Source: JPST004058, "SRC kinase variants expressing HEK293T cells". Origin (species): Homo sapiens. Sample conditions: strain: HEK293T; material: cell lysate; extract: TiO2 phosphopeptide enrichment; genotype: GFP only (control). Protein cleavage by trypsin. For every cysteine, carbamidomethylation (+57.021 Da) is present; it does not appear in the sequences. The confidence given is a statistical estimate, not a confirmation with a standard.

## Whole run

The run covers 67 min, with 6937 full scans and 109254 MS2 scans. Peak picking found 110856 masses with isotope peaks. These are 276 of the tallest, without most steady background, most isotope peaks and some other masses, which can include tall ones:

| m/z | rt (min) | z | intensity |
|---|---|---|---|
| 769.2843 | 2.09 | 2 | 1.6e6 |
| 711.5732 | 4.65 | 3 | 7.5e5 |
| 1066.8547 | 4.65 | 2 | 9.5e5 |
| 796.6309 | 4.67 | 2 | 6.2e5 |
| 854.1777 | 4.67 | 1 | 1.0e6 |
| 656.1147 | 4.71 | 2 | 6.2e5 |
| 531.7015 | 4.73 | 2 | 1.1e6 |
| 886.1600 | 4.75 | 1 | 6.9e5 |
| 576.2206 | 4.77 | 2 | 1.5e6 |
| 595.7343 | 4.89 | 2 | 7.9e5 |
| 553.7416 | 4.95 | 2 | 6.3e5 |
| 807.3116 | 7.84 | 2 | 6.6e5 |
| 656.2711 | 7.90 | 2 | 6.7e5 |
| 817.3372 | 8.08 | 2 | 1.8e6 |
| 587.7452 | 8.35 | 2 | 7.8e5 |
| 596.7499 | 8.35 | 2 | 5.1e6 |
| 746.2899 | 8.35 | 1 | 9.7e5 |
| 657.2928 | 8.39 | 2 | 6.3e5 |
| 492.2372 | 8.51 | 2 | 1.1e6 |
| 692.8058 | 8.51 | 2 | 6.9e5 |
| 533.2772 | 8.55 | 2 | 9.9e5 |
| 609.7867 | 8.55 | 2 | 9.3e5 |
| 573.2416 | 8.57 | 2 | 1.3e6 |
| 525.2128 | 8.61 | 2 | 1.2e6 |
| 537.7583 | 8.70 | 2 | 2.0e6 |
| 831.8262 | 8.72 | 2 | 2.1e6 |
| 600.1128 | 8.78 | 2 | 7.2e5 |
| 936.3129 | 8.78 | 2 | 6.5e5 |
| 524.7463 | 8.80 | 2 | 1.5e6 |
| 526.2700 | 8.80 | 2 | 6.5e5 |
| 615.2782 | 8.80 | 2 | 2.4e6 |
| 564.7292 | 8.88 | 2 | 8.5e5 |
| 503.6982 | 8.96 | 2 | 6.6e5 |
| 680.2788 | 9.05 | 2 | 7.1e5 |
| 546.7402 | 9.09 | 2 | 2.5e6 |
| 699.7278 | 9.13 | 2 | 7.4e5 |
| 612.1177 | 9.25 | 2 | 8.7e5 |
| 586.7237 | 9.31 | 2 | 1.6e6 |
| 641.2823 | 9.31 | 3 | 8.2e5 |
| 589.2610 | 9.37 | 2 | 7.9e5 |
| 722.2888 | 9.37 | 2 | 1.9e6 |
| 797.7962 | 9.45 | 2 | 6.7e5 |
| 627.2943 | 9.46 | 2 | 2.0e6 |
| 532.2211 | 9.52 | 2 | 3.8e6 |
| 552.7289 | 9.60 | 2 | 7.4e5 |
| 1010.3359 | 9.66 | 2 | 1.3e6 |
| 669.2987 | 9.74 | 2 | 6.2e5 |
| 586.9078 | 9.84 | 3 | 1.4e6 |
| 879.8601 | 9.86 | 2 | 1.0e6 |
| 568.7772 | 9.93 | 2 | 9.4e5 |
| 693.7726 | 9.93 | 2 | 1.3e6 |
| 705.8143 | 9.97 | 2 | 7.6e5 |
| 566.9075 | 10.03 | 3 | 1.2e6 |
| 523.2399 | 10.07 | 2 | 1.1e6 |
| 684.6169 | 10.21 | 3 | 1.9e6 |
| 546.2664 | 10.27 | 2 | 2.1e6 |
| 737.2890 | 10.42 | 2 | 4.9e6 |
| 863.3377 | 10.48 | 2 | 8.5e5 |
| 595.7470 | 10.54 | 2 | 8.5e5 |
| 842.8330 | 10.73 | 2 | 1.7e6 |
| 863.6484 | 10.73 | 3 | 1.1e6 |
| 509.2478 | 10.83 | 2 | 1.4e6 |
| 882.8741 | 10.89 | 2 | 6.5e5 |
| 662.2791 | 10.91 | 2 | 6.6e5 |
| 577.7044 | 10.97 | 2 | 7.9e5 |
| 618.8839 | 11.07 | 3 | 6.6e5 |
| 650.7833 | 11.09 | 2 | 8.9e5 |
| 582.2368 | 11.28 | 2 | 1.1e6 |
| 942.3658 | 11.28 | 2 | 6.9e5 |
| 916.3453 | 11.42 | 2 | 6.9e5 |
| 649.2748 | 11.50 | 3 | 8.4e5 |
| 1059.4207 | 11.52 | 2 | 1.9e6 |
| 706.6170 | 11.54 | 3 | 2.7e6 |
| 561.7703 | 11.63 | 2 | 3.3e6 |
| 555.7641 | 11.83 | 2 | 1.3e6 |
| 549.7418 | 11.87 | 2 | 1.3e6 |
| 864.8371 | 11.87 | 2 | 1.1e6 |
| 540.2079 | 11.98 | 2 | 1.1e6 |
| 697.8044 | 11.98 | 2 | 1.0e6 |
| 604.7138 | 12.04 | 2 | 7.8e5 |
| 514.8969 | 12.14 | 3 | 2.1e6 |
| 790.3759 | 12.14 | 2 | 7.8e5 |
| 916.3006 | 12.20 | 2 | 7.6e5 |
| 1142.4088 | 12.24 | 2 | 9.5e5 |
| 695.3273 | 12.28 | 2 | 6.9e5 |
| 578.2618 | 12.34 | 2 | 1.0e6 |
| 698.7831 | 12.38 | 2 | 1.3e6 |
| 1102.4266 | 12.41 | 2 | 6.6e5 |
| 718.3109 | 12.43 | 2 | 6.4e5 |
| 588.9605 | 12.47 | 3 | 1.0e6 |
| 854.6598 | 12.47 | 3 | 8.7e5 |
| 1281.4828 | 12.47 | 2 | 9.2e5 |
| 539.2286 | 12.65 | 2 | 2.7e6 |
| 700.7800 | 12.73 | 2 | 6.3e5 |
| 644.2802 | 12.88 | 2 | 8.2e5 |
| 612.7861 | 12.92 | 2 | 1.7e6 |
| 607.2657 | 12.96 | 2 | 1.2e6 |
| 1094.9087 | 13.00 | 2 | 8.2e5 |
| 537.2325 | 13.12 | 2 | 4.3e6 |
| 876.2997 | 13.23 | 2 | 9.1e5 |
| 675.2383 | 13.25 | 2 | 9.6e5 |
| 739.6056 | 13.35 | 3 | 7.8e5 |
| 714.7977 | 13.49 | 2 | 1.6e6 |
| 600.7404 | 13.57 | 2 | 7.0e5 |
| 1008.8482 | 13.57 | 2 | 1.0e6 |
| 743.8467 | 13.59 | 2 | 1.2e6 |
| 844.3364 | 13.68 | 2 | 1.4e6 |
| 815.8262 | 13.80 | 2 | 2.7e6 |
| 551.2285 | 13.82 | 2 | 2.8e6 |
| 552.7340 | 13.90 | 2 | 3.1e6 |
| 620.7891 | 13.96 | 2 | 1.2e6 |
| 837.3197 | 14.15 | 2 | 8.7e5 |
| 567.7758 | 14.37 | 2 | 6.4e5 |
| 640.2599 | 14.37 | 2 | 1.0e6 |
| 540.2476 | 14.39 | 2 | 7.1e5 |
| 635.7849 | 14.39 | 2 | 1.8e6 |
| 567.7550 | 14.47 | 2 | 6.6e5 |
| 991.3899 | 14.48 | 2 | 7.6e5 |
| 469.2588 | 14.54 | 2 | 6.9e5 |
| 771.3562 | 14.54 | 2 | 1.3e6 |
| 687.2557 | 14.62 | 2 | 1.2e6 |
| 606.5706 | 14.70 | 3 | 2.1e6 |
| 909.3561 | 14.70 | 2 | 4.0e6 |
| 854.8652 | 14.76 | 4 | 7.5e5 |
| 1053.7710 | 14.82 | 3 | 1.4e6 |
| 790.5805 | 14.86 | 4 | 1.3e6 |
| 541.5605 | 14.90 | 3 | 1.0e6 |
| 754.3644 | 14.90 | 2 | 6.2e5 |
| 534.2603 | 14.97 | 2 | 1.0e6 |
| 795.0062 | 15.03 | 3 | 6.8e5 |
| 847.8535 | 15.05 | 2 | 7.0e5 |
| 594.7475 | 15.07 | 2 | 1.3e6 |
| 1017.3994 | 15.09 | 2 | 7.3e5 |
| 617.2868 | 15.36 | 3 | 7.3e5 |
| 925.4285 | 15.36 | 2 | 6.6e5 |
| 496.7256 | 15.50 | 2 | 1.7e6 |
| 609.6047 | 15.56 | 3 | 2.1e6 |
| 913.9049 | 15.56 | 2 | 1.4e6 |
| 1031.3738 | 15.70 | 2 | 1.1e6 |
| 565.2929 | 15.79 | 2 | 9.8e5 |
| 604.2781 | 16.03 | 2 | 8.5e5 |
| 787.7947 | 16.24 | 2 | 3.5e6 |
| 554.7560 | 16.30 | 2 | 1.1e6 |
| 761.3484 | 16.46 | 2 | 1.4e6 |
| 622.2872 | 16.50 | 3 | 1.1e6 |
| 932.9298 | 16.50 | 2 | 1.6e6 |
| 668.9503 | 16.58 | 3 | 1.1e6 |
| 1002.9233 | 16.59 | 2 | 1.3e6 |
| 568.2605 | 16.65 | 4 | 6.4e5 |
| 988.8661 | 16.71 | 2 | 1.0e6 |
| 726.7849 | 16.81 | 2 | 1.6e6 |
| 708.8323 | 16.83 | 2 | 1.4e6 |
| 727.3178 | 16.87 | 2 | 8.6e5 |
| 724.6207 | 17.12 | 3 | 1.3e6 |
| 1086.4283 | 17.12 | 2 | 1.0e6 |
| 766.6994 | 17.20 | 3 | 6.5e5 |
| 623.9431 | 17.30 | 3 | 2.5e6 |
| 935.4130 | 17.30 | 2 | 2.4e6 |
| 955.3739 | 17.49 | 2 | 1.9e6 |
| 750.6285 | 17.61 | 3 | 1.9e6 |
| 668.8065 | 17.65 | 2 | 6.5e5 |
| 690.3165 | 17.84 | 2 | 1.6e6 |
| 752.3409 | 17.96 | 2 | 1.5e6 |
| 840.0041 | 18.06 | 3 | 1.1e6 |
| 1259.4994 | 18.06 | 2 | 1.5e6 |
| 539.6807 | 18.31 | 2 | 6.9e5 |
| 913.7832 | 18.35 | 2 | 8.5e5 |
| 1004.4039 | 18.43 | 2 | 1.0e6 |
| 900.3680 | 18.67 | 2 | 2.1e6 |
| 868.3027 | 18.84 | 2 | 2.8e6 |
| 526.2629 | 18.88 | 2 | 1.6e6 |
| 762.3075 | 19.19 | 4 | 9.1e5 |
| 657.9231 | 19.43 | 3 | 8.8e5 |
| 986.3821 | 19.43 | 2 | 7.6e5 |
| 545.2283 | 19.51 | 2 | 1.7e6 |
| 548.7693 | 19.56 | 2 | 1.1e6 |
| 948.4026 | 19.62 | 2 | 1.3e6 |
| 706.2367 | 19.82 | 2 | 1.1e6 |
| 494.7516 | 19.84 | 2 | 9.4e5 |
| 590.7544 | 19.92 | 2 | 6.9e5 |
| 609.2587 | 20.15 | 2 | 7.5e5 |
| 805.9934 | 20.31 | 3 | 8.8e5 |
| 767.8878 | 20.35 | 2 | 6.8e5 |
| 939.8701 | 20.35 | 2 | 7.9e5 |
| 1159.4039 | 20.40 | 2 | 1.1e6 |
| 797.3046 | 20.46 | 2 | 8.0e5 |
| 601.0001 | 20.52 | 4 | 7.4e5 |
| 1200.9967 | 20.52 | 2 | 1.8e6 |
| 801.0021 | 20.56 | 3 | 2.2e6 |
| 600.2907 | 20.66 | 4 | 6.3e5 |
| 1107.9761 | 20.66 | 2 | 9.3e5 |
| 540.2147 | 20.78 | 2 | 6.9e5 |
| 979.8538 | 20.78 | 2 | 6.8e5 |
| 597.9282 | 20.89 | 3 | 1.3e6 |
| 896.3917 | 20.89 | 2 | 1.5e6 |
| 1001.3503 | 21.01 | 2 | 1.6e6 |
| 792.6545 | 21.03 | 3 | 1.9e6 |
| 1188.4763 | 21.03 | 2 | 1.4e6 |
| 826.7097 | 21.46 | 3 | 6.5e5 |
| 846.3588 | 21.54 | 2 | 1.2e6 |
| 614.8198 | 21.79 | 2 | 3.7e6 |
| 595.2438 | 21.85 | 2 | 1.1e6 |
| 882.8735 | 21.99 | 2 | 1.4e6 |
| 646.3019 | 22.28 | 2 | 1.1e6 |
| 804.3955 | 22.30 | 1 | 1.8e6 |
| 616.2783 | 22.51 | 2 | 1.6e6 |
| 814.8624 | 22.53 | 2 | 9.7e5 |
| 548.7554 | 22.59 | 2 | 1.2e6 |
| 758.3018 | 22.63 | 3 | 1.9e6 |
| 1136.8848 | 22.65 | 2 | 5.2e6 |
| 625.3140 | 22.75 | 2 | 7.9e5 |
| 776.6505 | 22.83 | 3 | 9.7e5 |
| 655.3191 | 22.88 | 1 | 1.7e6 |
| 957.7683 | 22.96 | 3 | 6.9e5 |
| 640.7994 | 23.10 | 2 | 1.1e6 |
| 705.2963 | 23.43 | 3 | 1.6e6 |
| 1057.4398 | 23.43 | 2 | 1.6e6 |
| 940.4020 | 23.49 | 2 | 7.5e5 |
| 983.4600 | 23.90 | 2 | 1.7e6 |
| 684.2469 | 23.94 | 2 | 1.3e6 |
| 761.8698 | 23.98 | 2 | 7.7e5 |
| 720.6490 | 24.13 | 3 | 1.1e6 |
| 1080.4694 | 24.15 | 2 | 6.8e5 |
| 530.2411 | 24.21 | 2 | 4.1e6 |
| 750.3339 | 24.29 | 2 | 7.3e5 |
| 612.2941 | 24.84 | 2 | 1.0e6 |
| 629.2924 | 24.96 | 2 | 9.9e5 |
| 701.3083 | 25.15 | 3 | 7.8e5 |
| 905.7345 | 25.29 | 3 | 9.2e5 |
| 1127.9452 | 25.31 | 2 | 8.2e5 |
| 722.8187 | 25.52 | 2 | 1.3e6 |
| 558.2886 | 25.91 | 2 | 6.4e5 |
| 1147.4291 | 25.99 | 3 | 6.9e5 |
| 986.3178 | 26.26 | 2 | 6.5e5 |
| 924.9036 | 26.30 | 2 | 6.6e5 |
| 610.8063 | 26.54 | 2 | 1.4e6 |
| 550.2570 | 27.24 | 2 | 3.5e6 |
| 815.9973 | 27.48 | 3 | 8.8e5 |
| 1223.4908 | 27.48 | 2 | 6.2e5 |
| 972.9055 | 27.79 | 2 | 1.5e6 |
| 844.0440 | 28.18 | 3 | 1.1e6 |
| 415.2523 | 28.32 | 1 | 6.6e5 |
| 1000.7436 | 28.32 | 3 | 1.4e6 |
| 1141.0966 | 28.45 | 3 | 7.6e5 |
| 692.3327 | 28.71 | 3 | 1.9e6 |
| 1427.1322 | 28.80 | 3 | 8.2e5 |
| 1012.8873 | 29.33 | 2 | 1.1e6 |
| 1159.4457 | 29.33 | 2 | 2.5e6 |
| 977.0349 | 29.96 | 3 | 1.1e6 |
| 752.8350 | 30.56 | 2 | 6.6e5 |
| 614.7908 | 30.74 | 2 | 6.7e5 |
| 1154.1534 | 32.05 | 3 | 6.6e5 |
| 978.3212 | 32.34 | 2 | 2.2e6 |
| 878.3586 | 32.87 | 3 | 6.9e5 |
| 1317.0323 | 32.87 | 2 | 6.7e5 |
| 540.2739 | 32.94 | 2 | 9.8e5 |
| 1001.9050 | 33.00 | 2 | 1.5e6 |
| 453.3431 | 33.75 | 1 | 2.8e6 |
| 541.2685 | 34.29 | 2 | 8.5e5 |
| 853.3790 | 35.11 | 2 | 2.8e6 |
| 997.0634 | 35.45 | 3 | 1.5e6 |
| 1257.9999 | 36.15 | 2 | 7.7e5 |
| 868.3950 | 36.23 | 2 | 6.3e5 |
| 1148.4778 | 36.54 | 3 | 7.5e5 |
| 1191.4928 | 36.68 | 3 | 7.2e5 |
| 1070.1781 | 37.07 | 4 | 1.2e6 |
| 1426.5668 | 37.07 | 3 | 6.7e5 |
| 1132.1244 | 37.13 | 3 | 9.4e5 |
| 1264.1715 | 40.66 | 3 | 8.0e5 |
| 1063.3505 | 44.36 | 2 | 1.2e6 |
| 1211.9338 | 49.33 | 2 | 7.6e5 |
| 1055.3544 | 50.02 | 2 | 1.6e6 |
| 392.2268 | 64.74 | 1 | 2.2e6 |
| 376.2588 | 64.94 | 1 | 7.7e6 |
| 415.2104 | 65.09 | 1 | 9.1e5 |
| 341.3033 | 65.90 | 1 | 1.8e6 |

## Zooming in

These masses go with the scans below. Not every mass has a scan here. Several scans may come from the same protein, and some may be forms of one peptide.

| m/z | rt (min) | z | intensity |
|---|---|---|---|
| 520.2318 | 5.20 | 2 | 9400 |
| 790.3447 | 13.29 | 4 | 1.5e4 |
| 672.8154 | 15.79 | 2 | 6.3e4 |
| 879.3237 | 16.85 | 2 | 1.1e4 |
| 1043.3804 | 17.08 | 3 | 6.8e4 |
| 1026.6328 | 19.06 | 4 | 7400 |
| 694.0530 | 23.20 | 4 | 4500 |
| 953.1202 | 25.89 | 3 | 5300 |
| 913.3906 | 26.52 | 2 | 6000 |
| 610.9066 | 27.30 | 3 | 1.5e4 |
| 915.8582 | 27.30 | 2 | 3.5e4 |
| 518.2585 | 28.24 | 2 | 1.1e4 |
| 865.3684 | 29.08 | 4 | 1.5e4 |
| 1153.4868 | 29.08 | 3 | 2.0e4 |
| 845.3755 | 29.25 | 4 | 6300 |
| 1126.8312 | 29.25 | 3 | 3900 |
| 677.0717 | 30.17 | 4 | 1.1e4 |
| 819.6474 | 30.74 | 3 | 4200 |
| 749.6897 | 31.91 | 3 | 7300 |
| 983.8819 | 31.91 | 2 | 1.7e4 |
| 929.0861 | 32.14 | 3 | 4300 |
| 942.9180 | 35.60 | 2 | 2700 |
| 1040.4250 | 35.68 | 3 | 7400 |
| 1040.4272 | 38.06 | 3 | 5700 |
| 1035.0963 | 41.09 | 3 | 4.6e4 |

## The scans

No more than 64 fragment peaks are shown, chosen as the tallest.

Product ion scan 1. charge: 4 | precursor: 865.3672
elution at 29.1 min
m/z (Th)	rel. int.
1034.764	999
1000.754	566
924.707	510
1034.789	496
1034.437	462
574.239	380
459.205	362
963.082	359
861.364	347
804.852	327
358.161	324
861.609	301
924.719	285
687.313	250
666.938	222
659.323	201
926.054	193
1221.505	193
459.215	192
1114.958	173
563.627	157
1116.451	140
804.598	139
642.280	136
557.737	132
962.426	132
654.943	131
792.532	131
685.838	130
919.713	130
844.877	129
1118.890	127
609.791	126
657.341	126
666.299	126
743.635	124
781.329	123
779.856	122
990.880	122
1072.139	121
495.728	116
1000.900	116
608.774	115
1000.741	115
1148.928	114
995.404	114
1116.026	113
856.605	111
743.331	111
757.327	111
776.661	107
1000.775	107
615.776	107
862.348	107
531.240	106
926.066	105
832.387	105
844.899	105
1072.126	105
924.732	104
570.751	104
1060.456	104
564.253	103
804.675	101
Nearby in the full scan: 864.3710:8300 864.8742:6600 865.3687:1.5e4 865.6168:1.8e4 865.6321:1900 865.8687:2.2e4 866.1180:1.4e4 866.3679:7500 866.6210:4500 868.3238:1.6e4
Identified fragments:
ion	m/z
y27+++ isotope	1034.764
y26+++	1000.754
y27+++	1034.437
b5	574.239
b4	459.205
b3	358.161
y24+++	924.719
b6	687.313
y17+++	666.938
a6	659.323
y21++	1221.505
y19++	1114.958
y25+++	962.426
y15++	844.877
y19+++	743.635
y20+++	776.661
y14+++	531.240
y28+++	1072.126
Candidate: DELTDLDQSNVTEET(ph)PEGEEHHPVADTENK [0.80]; DELTDLDQSNVT(ph)EETPEGEEHHPVADTENK [0.05]
These differ only in where the modification sits.

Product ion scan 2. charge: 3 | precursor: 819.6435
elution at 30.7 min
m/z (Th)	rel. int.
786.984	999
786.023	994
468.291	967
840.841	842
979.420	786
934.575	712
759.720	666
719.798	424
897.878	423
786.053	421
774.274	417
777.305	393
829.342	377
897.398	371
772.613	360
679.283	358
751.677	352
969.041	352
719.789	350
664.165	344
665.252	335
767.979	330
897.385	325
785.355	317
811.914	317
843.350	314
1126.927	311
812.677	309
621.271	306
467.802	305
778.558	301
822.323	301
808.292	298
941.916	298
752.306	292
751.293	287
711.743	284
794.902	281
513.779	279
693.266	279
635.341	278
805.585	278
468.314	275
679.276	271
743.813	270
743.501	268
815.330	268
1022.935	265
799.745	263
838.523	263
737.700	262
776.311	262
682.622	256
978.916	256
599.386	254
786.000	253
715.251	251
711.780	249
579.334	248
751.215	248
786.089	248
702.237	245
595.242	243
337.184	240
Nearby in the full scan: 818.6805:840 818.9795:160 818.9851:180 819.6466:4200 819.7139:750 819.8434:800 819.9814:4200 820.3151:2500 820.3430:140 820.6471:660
Identified fragments:
ion	m/z
precursor-H3PO4+++	786.984
y17++	840.841
y15++	719.789
b5	664.165
y18++	897.385
b6-H3PO4	679.276
y19++	978.916
Candidate: S(ph)MDSYLNQSYGMDNHSGGGGGSR [0.50]; SMDS(ph)YLNQSYGMDNHSGGGGGSR [0.10]
These differ only in where the modification sits.

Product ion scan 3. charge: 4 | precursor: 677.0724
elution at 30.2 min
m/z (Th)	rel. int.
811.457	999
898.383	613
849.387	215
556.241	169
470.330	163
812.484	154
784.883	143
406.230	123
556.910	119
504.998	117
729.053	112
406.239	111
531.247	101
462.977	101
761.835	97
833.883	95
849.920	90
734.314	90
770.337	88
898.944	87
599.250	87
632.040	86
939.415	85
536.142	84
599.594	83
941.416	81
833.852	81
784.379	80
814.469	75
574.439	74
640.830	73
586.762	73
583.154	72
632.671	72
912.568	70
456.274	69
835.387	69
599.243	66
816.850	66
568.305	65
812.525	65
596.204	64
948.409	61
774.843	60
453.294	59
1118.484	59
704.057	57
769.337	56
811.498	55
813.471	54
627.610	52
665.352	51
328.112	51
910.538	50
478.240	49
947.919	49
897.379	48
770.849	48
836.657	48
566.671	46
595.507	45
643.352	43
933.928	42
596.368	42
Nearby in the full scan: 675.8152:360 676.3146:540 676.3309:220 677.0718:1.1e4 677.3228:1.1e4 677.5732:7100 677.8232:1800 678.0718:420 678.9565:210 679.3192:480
Identified fragments:
ion	m/z
y7	811.457
b16++	898.383
b16-H3PO4++	849.387
b15+++	556.241
y4	470.330
b15-H3PO4++	784.883
y7++	406.230
b16+++	599.250
b17-NH3++	939.415
b15++	833.852
b4-H2O	453.294
b20++	1118.484
b14++	769.337
PEDPLL internal	665.352
y8	910.538
b17++	947.919
b8	897.379
b6	643.352
Candidate: RKVSGDSS(ph)HTETTAEEVPEDPLLK [0.30]; RKVSGDS(ph)SHTETTAEEVPEDPLLK [0.30]; RKVSGDSSHT(ph)ETTAEEVPEDPLLK [0.10]; RKVSGDSSHTET(ph)TAEEVPEDPLLK [0.10]
These differ only in where the modification sits.

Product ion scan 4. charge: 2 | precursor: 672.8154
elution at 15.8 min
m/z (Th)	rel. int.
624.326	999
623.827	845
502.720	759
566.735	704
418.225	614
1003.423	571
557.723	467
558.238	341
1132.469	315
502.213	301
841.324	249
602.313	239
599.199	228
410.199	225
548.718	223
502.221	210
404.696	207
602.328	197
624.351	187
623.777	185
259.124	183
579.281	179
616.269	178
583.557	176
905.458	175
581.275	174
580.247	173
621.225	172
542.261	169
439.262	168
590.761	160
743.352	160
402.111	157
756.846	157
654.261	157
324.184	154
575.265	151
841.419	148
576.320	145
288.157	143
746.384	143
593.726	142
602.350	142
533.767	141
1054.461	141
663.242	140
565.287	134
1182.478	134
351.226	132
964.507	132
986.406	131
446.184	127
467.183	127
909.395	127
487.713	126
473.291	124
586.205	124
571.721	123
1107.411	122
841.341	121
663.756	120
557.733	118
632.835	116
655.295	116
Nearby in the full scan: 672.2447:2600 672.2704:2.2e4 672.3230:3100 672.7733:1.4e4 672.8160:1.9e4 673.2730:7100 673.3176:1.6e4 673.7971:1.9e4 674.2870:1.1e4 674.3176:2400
Identified fragments:
ion	m/z
precursor-H3PO4++ isotope	624.326
precursor-H3PO4++	623.827
y10++	566.735
y4	418.225
y9	1003.423
y10	1132.469
y9++	502.213
y6	602.313
y8-H3PO4++	404.696
y11++	616.269
y9-H3PO4	905.458
b4	439.262
b11-H2O++	590.761
b5	576.320
y9-NH3	986.406
b8-H2O	909.395
y10-H2O++	557.733
Candidate: LVEPHS(ph)PSPSSK [0.99]

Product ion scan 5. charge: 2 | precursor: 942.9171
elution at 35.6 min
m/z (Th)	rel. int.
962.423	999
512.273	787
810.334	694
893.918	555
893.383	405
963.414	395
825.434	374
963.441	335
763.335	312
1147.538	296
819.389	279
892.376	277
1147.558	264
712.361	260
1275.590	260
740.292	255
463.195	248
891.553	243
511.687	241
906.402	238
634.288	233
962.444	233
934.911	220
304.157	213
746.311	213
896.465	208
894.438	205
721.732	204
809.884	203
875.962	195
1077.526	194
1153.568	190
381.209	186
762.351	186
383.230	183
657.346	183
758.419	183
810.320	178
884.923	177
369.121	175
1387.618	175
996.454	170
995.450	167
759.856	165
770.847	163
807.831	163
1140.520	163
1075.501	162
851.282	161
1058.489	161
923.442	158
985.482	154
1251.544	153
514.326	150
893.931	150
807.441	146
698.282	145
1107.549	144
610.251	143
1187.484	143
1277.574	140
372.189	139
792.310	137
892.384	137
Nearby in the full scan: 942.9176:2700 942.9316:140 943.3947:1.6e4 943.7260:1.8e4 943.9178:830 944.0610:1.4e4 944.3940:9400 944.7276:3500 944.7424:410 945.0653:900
Identified fragments:
ion	m/z
y8	962.423
b5-H3PO4	512.273
b7	810.334
b8-H3PO4	825.434
b7-H3PO4	712.361
y11	1275.590
b4-H2O	463.195
y5	634.288
y2	304.157
b9-H3PO4	896.465
precursor-H3PO4++ isotope	894.438
y14++	809.884
b11-H3PO4	1153.568
y6	762.351
b4-H3PO4	383.230
y12-NH3	1387.618
y9	1075.501
y9-NH3	1058.489
b11	1251.544
precursor-H3PO4++	893.931
b5	610.251
b7-H2O	792.310
Candidate: S(ph)VTLEEAIAEQNESER [0.95]

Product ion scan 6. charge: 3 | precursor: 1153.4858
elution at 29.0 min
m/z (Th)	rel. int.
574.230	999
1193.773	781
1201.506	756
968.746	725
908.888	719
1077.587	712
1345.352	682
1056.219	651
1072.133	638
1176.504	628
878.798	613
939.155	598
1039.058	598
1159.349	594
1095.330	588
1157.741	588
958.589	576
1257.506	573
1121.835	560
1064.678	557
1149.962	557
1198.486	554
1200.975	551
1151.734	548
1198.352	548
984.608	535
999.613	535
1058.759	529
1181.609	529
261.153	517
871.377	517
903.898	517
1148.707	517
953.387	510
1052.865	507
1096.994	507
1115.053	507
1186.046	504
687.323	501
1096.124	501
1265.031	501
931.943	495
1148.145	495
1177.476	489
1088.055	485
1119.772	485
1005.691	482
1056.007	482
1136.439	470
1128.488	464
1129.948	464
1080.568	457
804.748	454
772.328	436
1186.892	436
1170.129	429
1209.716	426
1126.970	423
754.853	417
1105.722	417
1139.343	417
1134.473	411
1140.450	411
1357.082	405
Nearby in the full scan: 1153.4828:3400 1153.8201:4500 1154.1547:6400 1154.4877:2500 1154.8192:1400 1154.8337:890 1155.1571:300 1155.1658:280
Identified fragments:
ion	m/z
b5	574.230
y2	261.153
y8	953.387
b6	687.323
Candidate: DELTDLDQSNVTEETPEGEEHHPVADT(ph)ENK [0.55]

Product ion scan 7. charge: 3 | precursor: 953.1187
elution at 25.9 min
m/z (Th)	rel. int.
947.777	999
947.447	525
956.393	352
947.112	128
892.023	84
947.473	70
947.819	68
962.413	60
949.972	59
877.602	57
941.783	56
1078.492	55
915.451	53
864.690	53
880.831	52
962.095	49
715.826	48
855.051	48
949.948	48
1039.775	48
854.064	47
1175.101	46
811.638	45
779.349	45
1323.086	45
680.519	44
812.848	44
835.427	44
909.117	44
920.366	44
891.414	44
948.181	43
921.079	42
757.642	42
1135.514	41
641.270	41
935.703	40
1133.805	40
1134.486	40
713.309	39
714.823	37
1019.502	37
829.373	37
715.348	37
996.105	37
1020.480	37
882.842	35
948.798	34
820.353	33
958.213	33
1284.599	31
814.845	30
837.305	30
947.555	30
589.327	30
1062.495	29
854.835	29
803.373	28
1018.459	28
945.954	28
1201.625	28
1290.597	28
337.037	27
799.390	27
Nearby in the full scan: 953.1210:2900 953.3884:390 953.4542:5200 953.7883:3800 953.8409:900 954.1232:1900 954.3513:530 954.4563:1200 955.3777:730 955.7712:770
Identified fragments:
ion	m/z
precursor-NH3+++ isotope	947.777
precursor-NH3+++	947.447
precursor-H2O+++	947.112
b17-H3PO4++	949.972
y18++	1019.502
b14++	829.373
b7	820.353
y5	589.327
b9	1062.495
b23-NH3++	1290.597
Candidate: QQSS(ph)PLVNKEEEHAPELSANQTVNK [0.45]; QQS(ph)SPLVNKEEEHAPELSANQTVNK [0.15]
These differ only in where the modification sits.

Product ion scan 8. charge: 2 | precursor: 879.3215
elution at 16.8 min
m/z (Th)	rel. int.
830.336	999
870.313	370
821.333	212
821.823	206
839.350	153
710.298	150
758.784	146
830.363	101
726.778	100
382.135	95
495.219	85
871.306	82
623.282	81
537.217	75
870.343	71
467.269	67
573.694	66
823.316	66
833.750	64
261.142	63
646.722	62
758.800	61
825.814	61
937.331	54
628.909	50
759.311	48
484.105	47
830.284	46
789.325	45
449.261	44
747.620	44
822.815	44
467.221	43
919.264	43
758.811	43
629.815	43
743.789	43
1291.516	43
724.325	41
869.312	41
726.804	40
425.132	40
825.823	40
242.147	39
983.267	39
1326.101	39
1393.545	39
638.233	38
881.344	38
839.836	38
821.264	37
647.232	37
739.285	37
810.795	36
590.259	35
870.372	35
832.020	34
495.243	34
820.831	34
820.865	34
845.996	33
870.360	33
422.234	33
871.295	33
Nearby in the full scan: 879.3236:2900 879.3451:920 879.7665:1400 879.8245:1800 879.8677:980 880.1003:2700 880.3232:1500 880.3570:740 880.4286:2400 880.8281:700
Identified fragments:
ion	m/z
precursor-H3PO4++	830.336
precursor-H2O++	870.313
b7-H2O	821.333
b7	839.350
b3	382.135
b4	495.219
b5	623.282
a4	467.221
b6	724.325
y12-H3PO4	1393.545
y13++	810.795
Candidate: HEDLQTDES(ph)SMDDR [0.65]; HEDLQTDESS(ph)MDDR [0.35]
These differ only in where the modification sits.

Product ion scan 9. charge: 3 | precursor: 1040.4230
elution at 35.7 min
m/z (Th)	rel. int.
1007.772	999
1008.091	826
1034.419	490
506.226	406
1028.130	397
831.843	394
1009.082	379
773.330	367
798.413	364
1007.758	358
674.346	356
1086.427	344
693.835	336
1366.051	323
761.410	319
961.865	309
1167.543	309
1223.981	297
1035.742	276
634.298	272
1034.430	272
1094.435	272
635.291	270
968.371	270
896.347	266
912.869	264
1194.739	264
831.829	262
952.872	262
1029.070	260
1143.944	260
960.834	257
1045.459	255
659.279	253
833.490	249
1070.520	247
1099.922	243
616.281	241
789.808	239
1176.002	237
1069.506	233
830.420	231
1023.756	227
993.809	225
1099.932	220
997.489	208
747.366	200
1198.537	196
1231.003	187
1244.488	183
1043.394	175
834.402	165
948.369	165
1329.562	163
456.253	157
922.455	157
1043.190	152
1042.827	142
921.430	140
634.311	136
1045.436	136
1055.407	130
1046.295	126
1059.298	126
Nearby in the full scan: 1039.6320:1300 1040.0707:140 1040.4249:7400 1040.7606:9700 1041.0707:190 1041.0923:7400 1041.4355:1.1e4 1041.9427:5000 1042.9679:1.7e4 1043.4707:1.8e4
Identified fragments:
ion	m/z
precursor-H3PO4+++	1007.772
precursor-H2O+++	1034.419
y4	506.226
b16++	961.865
y5	634.298
b19-H3PO4++	1094.435
y16-H2O++	968.371
b15++	896.347
b16-H3PO4++	912.869
b14++	831.829
b16-H2O++	952.872
b18++	1099.922
y5-H2O	616.281
b9-H3PO4	997.489
y6	747.366
y7	834.402
y8	921.430
Candidate: LEDS(ph)EVRSVASNQS(ph)EMEFSSLQDM(ox)PK [0.20]; LEDSEVRS(ph)VASNQS(ph)EMEFSSLQDM(ox)PK [0.20]; LEDS(ph)EVRSVAS(ph)NQSEMEFSSLQDM(ox)PK [0.15]; LEDSEVRSVAS(ph)NQS(ph)EMEFSSLQDM(ox)PK [0.15]
These differ only in where the modification sits.

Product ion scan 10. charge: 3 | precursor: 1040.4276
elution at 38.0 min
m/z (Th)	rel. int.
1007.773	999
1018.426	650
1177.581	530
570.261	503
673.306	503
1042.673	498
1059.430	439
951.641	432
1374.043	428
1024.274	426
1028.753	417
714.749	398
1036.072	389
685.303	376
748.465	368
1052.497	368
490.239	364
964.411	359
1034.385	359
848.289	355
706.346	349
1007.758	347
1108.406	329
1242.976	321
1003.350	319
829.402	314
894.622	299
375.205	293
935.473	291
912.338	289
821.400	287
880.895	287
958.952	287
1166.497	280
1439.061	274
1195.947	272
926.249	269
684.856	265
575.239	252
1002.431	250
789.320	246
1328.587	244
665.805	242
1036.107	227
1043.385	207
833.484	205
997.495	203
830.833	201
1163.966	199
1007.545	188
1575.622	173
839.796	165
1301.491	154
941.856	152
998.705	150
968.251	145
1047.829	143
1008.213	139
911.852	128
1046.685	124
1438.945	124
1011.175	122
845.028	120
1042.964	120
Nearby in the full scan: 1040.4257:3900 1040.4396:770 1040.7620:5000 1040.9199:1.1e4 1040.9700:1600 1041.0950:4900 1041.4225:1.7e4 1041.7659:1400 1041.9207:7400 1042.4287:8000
Identified fragments:
ion	m/z
precursor-H3PO4+++	1007.773
b6	673.306
y9	1052.497
y4	490.239
b17++	1034.385
b21-NH3++	1242.976
b7	829.402
y3	375.205
b10	1166.497
y24++	1439.061
b10-NH3++	575.239
y11	1328.587
b9-H3PO4	997.495
b13	1575.622
Candidate: LEDSEVRS(ph)VAS(ph)NQSEM(ox)EFSSLQDMPK [0.45]; LEDSEVRS(ph)VASNQS(ph)EM(ox)EFSSLQDMPK [0.30]; LEDS(ph)EVRSVAS(ph)NQSEM(ox)EFSSLQDMPK [0.05]
These differ only in where the modification sits.

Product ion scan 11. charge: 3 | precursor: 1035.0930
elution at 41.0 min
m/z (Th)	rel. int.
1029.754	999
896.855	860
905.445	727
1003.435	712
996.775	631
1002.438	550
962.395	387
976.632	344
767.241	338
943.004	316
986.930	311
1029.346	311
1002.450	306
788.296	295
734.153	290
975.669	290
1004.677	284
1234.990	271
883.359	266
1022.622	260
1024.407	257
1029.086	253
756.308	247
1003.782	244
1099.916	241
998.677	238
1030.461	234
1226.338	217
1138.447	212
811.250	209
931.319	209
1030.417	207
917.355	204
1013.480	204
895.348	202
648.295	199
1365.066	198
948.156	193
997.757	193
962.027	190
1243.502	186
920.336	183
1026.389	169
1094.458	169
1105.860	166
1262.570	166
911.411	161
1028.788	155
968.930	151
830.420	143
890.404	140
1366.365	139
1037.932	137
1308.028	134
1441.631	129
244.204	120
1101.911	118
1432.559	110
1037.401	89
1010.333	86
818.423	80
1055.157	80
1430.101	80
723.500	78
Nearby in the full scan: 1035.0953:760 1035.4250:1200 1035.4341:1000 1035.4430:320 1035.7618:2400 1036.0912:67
Identified fragments:
ion	m/z
y8	905.445
precursor-H3PO4+++	1002.438
b13++	788.296
b21-NH3++	1234.990
precursor-H2O+++	1029.086
b18++	1099.916
y11-NH3++	648.295
y23-NH3++	1365.066
b21++	1243.502
b17++	1026.389
b19-H3PO4++	1094.458
y12	1441.631
y7	818.423
b25-H3PO4++	1430.101
Candidate: LEDS(ph)EVRSVAS(ph)NQSEMEFSSLQDMPK [0.25]; LEDS(ph)EVRS(ph)VASNQSEMEFSSLQDMPK [0.25]; LEDS(ph)EVRSVASNQS(ph)EMEFSSLQDMPK [0.15]; LEDSEVRS(ph)VAS(ph)NQSEMEFSSLQDMPK [0.10]
These differ only in where the modification sits.

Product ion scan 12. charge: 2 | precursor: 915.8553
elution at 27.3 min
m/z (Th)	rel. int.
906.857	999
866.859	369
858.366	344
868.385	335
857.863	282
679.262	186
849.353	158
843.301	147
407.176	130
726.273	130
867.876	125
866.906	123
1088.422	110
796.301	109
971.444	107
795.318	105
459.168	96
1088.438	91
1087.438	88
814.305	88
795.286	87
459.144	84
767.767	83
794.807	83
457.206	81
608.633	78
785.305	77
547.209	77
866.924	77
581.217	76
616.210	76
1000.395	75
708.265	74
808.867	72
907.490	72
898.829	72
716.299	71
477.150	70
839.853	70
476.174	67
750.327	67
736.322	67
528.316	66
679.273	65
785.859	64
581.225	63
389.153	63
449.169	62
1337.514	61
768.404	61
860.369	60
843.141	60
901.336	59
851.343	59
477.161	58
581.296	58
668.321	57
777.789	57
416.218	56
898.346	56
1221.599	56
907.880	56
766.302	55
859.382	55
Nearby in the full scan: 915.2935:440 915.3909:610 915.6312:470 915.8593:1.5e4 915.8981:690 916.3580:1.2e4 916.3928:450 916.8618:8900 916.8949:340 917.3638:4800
Identified fragments:
ion	m/z
precursor-H2O++	906.857
precursor-H3PO4++	866.859
y5	679.262
b6-H2O	726.273
y9 isotope	1088.438
y9	1087.438
y13-H2O++	785.305
b5	581.217
y8	1000.395
b4-H2O	476.174
y11	1337.514
b8-NH3	901.336
y14++	851.343
b4-NH3	477.161
y5-H3PO4	581.296
y6-H3PO4	668.321
y6	766.302
Candidate: ENYSSYSSFSS(ph)PHMK [0.98]

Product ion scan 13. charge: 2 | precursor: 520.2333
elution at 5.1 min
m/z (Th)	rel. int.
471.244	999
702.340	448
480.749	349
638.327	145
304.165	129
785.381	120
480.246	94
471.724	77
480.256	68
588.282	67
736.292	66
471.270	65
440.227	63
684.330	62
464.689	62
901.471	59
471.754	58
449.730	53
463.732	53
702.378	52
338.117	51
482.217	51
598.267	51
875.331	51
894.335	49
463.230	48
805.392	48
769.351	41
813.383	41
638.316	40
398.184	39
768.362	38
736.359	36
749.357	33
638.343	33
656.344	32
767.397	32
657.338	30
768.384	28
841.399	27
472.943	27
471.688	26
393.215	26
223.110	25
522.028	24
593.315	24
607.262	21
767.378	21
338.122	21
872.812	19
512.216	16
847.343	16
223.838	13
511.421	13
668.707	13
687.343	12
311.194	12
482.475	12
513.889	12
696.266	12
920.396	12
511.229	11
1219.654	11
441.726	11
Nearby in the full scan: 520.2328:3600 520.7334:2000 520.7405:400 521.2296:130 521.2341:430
Identified fragments:
ion	m/z
precursor-H3PO4++	471.244
y6	702.340
b6-H3PO4	638.327
y2	304.165
y7-H3PO4	785.381
b6	736.292
y6-H2O	684.330
b5	607.262
b7-H3PO4	767.378
b2	338.122
b7-H2O	847.343
precursor-H2O++	511.229
Candidate: RT(ph)PTAEER [0.99]

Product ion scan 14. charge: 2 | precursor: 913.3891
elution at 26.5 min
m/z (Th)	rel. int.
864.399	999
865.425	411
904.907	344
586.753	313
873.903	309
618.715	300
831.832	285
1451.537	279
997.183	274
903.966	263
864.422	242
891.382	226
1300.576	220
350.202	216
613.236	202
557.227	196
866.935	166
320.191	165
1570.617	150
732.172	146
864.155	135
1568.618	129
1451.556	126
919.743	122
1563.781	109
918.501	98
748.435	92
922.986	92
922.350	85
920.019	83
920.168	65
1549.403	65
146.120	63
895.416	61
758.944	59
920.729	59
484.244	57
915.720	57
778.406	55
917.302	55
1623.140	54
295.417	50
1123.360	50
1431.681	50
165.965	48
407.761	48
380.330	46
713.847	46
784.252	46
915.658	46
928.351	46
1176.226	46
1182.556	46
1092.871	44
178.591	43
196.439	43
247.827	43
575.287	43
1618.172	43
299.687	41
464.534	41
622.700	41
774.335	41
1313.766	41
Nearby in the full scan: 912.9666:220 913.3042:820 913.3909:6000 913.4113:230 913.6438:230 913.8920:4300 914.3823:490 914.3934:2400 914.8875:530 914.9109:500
Identified fragments:
ion	m/z
precursor-H3PO4++	864.399
b15-NH3++	831.832
y12	1300.576
b5	613.236
y14	1568.618
b13	1451.556
Candidate: TRTS(ph)SEASMDAAYLDK [0.30]; T(ph)RTSSEASMDAAYLDK [0.25]; TRTSS(ph)EASMDAAYLDK [0.10]; TRT(ph)SSEASMDAAYLDK [0.10]
These differ only in where the modification sits.

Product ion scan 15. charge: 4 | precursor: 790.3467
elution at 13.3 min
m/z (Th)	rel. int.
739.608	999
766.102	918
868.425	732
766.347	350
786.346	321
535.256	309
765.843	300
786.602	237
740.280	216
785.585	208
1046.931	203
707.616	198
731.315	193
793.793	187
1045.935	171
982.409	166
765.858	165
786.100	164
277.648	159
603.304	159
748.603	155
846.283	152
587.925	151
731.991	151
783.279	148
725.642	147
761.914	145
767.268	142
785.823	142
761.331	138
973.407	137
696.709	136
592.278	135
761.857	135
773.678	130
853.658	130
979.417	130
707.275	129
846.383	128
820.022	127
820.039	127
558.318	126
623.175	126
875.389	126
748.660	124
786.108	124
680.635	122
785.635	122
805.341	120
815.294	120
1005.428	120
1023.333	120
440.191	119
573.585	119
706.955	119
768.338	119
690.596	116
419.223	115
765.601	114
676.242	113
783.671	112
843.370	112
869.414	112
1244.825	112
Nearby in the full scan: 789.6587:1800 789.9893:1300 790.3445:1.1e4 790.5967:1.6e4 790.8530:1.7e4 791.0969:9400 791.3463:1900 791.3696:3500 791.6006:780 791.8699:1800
Identified fragments:
ion	m/z
b14++	786.346
precursor-H3PO4++++	765.843
b19++	1045.935
y27+++	982.409
precursor-NH3++++	786.100
y6	603.304
y15-NH3++	785.823
y11++	592.278
b18-H2O++	979.417
y4	419.223
Candidate: RGSQNS(ph)SEHRPPASSTSEDVKAS(ph)PSSANK [0.10]; RGSQNSS(ph)EHRPPASSTSEDVKAS(ph)PSSANK [0.10]; RGS(ph)QNSSEHRPPASSTSEDVKAS(ph)PSSANK [0.10]; RGSQNSSEHRPPAS(ph)STSEDVKAS(ph)PSSANK [0.05]
These differ only in where the modification sits.

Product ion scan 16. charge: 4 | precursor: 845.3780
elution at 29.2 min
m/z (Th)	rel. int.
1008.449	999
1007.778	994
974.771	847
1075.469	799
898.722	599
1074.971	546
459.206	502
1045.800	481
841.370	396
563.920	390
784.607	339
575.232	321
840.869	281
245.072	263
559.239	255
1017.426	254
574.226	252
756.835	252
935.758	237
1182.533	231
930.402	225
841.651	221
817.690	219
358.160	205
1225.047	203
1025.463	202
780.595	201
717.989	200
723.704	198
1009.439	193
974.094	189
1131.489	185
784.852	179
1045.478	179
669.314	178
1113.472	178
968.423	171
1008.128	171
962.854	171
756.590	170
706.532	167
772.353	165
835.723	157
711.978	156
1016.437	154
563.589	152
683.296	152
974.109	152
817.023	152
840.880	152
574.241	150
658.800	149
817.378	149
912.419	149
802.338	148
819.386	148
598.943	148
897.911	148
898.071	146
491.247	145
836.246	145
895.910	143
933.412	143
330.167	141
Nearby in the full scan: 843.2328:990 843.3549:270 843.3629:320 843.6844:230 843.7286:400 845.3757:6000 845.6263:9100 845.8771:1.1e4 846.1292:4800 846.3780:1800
Identified fragments:
ion	m/z
y27+++	1007.778
y19++ isotope	1075.469
y19++	1074.971
b4	459.206
precursor-H2O++++	840.869
b2	245.072
b9	1017.426
y25+++	935.758
b8	930.402
b3	358.160
y22++	1225.047
y26+++	974.094
b10	1131.489
y28+++	1045.478
b6-H2O	669.314
b10-H2O	1113.472
y15+++	563.589
y18+++	683.296
y22+++	817.023
b5	574.241
b7	802.338
y24+++	898.071
y4	491.247
a3	330.167
Candidate: DELTDLDQSNVTEETPEGEEHHPVADTENK [0.90]

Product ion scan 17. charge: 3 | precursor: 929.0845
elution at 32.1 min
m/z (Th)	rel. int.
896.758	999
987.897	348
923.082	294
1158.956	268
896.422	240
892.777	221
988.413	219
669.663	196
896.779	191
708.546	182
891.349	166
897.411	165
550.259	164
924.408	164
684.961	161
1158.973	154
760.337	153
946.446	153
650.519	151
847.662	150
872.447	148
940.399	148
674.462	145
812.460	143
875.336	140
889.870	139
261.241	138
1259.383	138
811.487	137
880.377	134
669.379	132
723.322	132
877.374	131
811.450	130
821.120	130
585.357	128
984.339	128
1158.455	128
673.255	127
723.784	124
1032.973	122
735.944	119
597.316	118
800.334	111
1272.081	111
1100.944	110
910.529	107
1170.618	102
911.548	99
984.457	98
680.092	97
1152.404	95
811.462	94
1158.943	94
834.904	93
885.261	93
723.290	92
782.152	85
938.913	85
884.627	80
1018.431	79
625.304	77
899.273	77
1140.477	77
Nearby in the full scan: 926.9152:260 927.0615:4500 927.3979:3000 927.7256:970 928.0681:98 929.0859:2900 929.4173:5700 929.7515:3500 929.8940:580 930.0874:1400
Identified fragments:
ion	m/z
b17++	987.897
precursor-H2O+++	923.082
b20++ isotope	1158.956
precursor-H3PO4+++	896.422
b14-H3PO4++	760.337
b6	723.322
y7	811.450
y5	585.357
b20++	1158.455
b19++	1100.944
y8	910.529
b12++	723.290
b17-H3PO4++	938.913
Candidate: RKVS(ph)GDSS(ph)HTETTAEEVPEDPLLK [0.25]; RKVS(ph)GDS(ph)SHTETTAEEVPEDPLLK [0.20]; RKVS(ph)GDSSHT(ph)ETTAEEVPEDPLLK [0.10]; RKVS(ph)GDSSHTET(ph)TAEEVPEDPLLK [0.05]
These differ only in where the modification sits.

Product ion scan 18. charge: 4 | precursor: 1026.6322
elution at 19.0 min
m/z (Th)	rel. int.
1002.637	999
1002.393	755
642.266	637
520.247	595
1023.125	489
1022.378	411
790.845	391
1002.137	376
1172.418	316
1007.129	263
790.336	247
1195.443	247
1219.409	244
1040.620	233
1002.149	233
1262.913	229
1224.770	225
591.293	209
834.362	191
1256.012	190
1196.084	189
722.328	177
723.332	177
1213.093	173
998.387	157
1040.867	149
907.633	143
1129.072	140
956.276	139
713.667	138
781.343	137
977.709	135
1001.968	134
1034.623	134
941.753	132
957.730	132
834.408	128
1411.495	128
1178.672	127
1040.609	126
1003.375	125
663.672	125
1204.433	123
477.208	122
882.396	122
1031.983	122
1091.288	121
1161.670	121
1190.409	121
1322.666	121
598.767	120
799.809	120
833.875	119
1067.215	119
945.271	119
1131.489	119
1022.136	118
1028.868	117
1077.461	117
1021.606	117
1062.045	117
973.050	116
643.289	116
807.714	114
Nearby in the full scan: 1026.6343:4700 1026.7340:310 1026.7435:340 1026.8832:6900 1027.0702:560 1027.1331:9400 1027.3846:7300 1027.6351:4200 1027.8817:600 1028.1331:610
Identified fragments:
ion	m/z
b19++	1002.393
b13++	642.266
y5	520.247
precursor-NH3++++	1022.378
b16++ isotope	790.845
precursor-H3PO4++++	1002.137
b16++	790.336
b33+++	1195.443
y22++	1262.913
y6	591.293
y7	722.328
b16-H2O++	781.343
precursor-H2O++++	1022.136
Candidate: HNSDAHSTTSSASPAQS(ph)PCYSNQSDDGSDT(ph)EMASGSNR [0.10]; HNSDAHSTTSSASPAQSPCYS(ph)NQSDDGSDT(ph)EMASGSNR [0.10]; HNSDAHSTTSSASPAQSPCYSNQSDDGS(ph)DT(ph)EMASGSNR [0.10]; HNSDAHSTTSSASPAQSPCYSNQS(ph)DDGSDT(ph)EMASGSNR [0.05]
These differ only in where the modification sits.

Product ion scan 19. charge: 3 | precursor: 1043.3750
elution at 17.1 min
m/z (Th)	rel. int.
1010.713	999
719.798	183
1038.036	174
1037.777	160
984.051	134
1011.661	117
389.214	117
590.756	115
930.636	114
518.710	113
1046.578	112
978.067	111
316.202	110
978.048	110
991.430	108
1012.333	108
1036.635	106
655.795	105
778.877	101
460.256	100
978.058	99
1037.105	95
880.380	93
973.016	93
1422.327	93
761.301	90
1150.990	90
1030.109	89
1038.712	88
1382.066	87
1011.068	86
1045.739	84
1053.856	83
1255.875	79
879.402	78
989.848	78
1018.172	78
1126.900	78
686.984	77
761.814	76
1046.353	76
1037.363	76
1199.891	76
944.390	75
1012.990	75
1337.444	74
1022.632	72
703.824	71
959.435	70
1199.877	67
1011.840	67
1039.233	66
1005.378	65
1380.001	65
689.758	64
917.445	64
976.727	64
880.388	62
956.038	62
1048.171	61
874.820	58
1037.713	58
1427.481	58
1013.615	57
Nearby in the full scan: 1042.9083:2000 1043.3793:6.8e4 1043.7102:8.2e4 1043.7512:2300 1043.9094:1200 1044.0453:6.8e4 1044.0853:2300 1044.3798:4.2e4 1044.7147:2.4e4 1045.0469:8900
Identified fragments:
ion	m/z
precursor-H3PO4+++	1010.713
b11++	719.798
y5	389.214
b9++	590.756
y6	460.256
b12-H3PO4++	761.301
precursor-H2O+++	1037.363
y11	917.445
b13++	874.820
precursor-NH3+++	1037.713
b24++	1427.481
Candidate: LVEDERS(ph)DREET(ph)ES(ph)S(ph)EGEEAAAGGGAK [0.75]

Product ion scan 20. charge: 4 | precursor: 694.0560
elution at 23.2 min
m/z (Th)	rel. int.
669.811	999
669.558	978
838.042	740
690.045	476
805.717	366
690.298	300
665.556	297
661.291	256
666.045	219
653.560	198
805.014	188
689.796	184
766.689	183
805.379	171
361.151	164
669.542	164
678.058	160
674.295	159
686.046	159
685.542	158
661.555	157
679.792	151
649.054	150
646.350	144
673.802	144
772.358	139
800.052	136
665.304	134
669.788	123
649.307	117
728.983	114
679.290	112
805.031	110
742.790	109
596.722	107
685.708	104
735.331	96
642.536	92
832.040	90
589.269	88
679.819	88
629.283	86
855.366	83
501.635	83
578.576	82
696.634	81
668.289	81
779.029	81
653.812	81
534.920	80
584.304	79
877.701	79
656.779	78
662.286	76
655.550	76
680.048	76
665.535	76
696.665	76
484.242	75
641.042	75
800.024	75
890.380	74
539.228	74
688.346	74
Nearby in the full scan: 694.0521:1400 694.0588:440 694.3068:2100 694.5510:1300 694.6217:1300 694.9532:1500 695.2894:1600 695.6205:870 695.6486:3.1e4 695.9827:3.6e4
Identified fragments:
ion	m/z
precursor-H3PO4++++ isotope	669.811
precursor-H3PO4++++	669.558
y21+++	838.042
precursor-NH3++++ isotope	690.045
precursor-NH3++++ 2nd isotope	690.298
y20+++	805.014
precursor-NH3++++	689.796
y19+++	766.689
b3	361.151
precursor-CH4SO++++	678.058
y5	646.350
y18+++	728.983
b5	589.269
y14+++	578.576
b6	688.346
Candidate: NM(ox)VDLVNTHHLHS(ph)SSDDEDDRLK [0.35]; NM(ox)VDLVNTHHLHSS(ph)SDDEDDRLK [0.20]; NM(ox)VDLVNTHHLHSSS(ph)DDEDDRLK [0.20]; NM(ox)VDLVNT(ph)HHLHSSSDDEDDRLK [0.10]
These differ only in where the modification sits.

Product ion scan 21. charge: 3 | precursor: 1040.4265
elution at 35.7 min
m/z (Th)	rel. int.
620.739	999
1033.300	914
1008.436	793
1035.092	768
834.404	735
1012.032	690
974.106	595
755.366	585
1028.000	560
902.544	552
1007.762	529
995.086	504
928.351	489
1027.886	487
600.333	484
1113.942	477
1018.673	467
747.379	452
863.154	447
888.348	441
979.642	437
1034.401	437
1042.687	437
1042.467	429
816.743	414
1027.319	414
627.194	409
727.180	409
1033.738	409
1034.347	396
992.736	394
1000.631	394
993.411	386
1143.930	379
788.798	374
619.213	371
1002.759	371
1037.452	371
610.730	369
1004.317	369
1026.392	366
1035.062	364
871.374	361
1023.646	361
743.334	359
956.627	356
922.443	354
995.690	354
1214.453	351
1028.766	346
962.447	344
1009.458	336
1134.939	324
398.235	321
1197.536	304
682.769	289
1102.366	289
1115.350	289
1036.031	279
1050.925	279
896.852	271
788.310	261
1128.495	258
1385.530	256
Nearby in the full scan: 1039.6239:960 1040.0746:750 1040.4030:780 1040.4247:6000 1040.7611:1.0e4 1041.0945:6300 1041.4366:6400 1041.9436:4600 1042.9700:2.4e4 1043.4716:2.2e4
Identified fragments:
ion	m/z
y7	834.404
precursor-H3PO4+++	1007.762
y6	747.379
b17++	1026.392
b19-NH3++	1134.939
y10	1197.536
b18-H3PO4++	1050.925
b13++	788.310
Candidate: LEDS(ph)EVRSVAS(ph)NQSEMEFSSLQDM(ox)PK [0.20]; LEDS(ph)EVRS(ph)VASNQSEMEFSSLQDM(ox)PK [0.20]; LEDSEVRS(ph)VAS(ph)NQSEMEFSSLQDM(ox)PK [0.15]
These differ only in where the modification sits.

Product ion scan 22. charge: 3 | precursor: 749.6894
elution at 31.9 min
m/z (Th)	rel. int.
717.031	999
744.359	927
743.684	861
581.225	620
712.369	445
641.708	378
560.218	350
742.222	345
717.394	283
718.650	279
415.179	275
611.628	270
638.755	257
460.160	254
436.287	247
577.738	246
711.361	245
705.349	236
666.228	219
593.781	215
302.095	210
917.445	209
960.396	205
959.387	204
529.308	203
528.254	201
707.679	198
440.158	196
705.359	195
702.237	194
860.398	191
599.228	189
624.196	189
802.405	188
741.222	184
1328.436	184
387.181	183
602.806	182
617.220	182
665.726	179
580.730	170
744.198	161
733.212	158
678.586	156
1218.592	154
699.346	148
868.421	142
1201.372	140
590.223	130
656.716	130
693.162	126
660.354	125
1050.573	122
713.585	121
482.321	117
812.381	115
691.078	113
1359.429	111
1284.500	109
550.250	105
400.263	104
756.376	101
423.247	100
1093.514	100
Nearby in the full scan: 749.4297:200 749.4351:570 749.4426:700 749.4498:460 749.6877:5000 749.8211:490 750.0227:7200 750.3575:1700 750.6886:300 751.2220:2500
Identified fragments:
ion	m/z
precursor-H3PO4+++	717.031
precursor-H2O+++	743.684
b4	415.179
LPKP internal	436.287
b3	302.095
y4	529.308
y15++	860.398
b10	1050.573
y11	1284.500
y10-H3PO4++	550.250
y3	400.263
Candidate: EDGLLPKPLSS(ph)GGEEEEKPR [0.90]

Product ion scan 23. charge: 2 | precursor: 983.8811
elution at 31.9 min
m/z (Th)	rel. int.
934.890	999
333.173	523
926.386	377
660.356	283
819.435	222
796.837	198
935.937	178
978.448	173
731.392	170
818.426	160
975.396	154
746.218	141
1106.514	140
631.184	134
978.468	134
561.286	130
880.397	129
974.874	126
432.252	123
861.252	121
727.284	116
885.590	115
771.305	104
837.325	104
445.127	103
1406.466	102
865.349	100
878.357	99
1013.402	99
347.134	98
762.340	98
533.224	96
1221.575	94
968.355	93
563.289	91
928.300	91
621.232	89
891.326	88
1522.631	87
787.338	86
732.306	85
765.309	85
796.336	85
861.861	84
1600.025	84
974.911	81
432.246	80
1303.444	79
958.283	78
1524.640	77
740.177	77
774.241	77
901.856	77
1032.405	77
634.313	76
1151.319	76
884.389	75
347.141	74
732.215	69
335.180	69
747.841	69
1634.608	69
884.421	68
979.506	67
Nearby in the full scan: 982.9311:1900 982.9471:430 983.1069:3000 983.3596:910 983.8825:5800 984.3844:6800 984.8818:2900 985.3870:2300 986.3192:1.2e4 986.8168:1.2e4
Identified fragments:
ion	m/z
precursor-H3PO4++	934.890
y3	333.173
y6	660.356
y9	978.448
y7	731.392
y8	818.426
b5	746.218
y10	1106.514
b4	631.184
y5	561.286
precursor-H2O++	974.874
b6	861.252
b11	1406.466
b3-H3PO4	347.134
b4-H3PO4	533.224
b7-H3PO4	891.326
y13	1522.631
y14-H3PO4++	796.336
y4	432.246
b13	1634.608
Candidate: NYS(ph)WDDQCSAVEVGEK [0.99]

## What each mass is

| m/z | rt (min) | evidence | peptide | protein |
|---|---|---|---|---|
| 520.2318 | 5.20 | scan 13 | RT(ph)PTAEER | FTO |
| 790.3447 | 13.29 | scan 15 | RGSQNS(ph)SEHRPPASSTSEDVKAS(ph)PSSANK (only a guess) | ZNF609, if the peptide is right |
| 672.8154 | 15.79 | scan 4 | LVEPHS(ph)PSPSSK | ZNF609 |
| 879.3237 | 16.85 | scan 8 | HEDLQTDES(ph)SMDDR (site uncertain) | RANBP10 |
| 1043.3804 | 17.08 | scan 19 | LVEDERS(ph)DREET(ph)ES(ph)S(ph)EGEEAAAGGGAK (uncertain) | CERS2, if the peptide is right |
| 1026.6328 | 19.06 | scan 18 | HNSDAHSTTSSASPAQS(ph)PCYSNQSDDGSDT(ph)EMASGSNR (only a guess) | SINHCAF, if the peptide is right |
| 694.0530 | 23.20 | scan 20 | NM(ox)VDLVNTHHLHS(ph)SSDDEDDRLK (site uncertain) | PPP6R1 |
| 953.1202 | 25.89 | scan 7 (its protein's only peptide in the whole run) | QQSS(ph)PLVNKEEEHAPELSANQTVNK (only a guess) | GPATCH1, if the peptide is right (rests on one peptide) |
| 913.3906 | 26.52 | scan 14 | TRTS(ph)SEASMDAAYLDK (only a guess) | OBI1, if the peptide is right |
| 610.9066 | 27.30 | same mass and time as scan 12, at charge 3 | ENYSSYSSFSS(ph)PHMK | ZNF326 |
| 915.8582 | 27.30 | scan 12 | ENYSSYSSFSS(ph)PHMK | ZNF326 |
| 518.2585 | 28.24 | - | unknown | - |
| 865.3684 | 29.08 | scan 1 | DELTDLDQSNVTEET(ph)PEGEEHHPVADTENK (site uncertain) | a variant or close relative of SERBP1 |
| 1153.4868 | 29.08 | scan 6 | DELTDLDQSNVTEETPEGEEHHPVADT(ph)ENK (uncertain) | a variant or close relative of SERBP1, if the peptide is right |
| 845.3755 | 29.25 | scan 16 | DELTDLDQSNVTEETPEGEEHHPVADTENK | a variant or close relative of SERBP1 |
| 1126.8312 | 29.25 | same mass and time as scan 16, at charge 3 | DELTDLDQSNVTEETPEGEEHHPVADTENK | a variant or close relative of SERBP1 |
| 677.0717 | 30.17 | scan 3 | RKVSGDSS(ph)HTETTAEEVPEDPLLK (only a guess) | BCOR, if the peptide is right |
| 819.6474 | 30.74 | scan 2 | S(ph)MDSYLNQSYGMDNHSGGGGGSR (only a guess) | ZNF326, if the peptide is right |
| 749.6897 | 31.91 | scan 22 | EDGLLPKPLSS(ph)GGEEEEKPR | CCAR2 |
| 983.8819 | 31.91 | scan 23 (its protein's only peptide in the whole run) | NYS(ph)WDDQCSAVEVGEK | ZFYVE9 (rests on one peptide) |
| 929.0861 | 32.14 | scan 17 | RKVS(ph)GDSS(ph)HTETTAEEVPEDPLLK (only a guess) | BCOR, if the peptide is right |
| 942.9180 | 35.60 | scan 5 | S(ph)VTLEEAIAEQNESER | BCOR |
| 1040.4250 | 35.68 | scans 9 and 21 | LEDS(ph)EVRSVASNQS(ph)EMEFSSLQDM(ox)PK (only a guess) | CCAR2, if the peptide is right |
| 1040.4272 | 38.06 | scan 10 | LEDSEVRS(ph)VAS(ph)NQSEM(ox)EFSSLQDMPK (only a guess) | CCAR2, if the peptide is right |
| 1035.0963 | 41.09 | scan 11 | LEDS(ph)EVRSVAS(ph)NQSEMEFSSLQDMPK (only a guess) | CCAR2, if the peptide is right |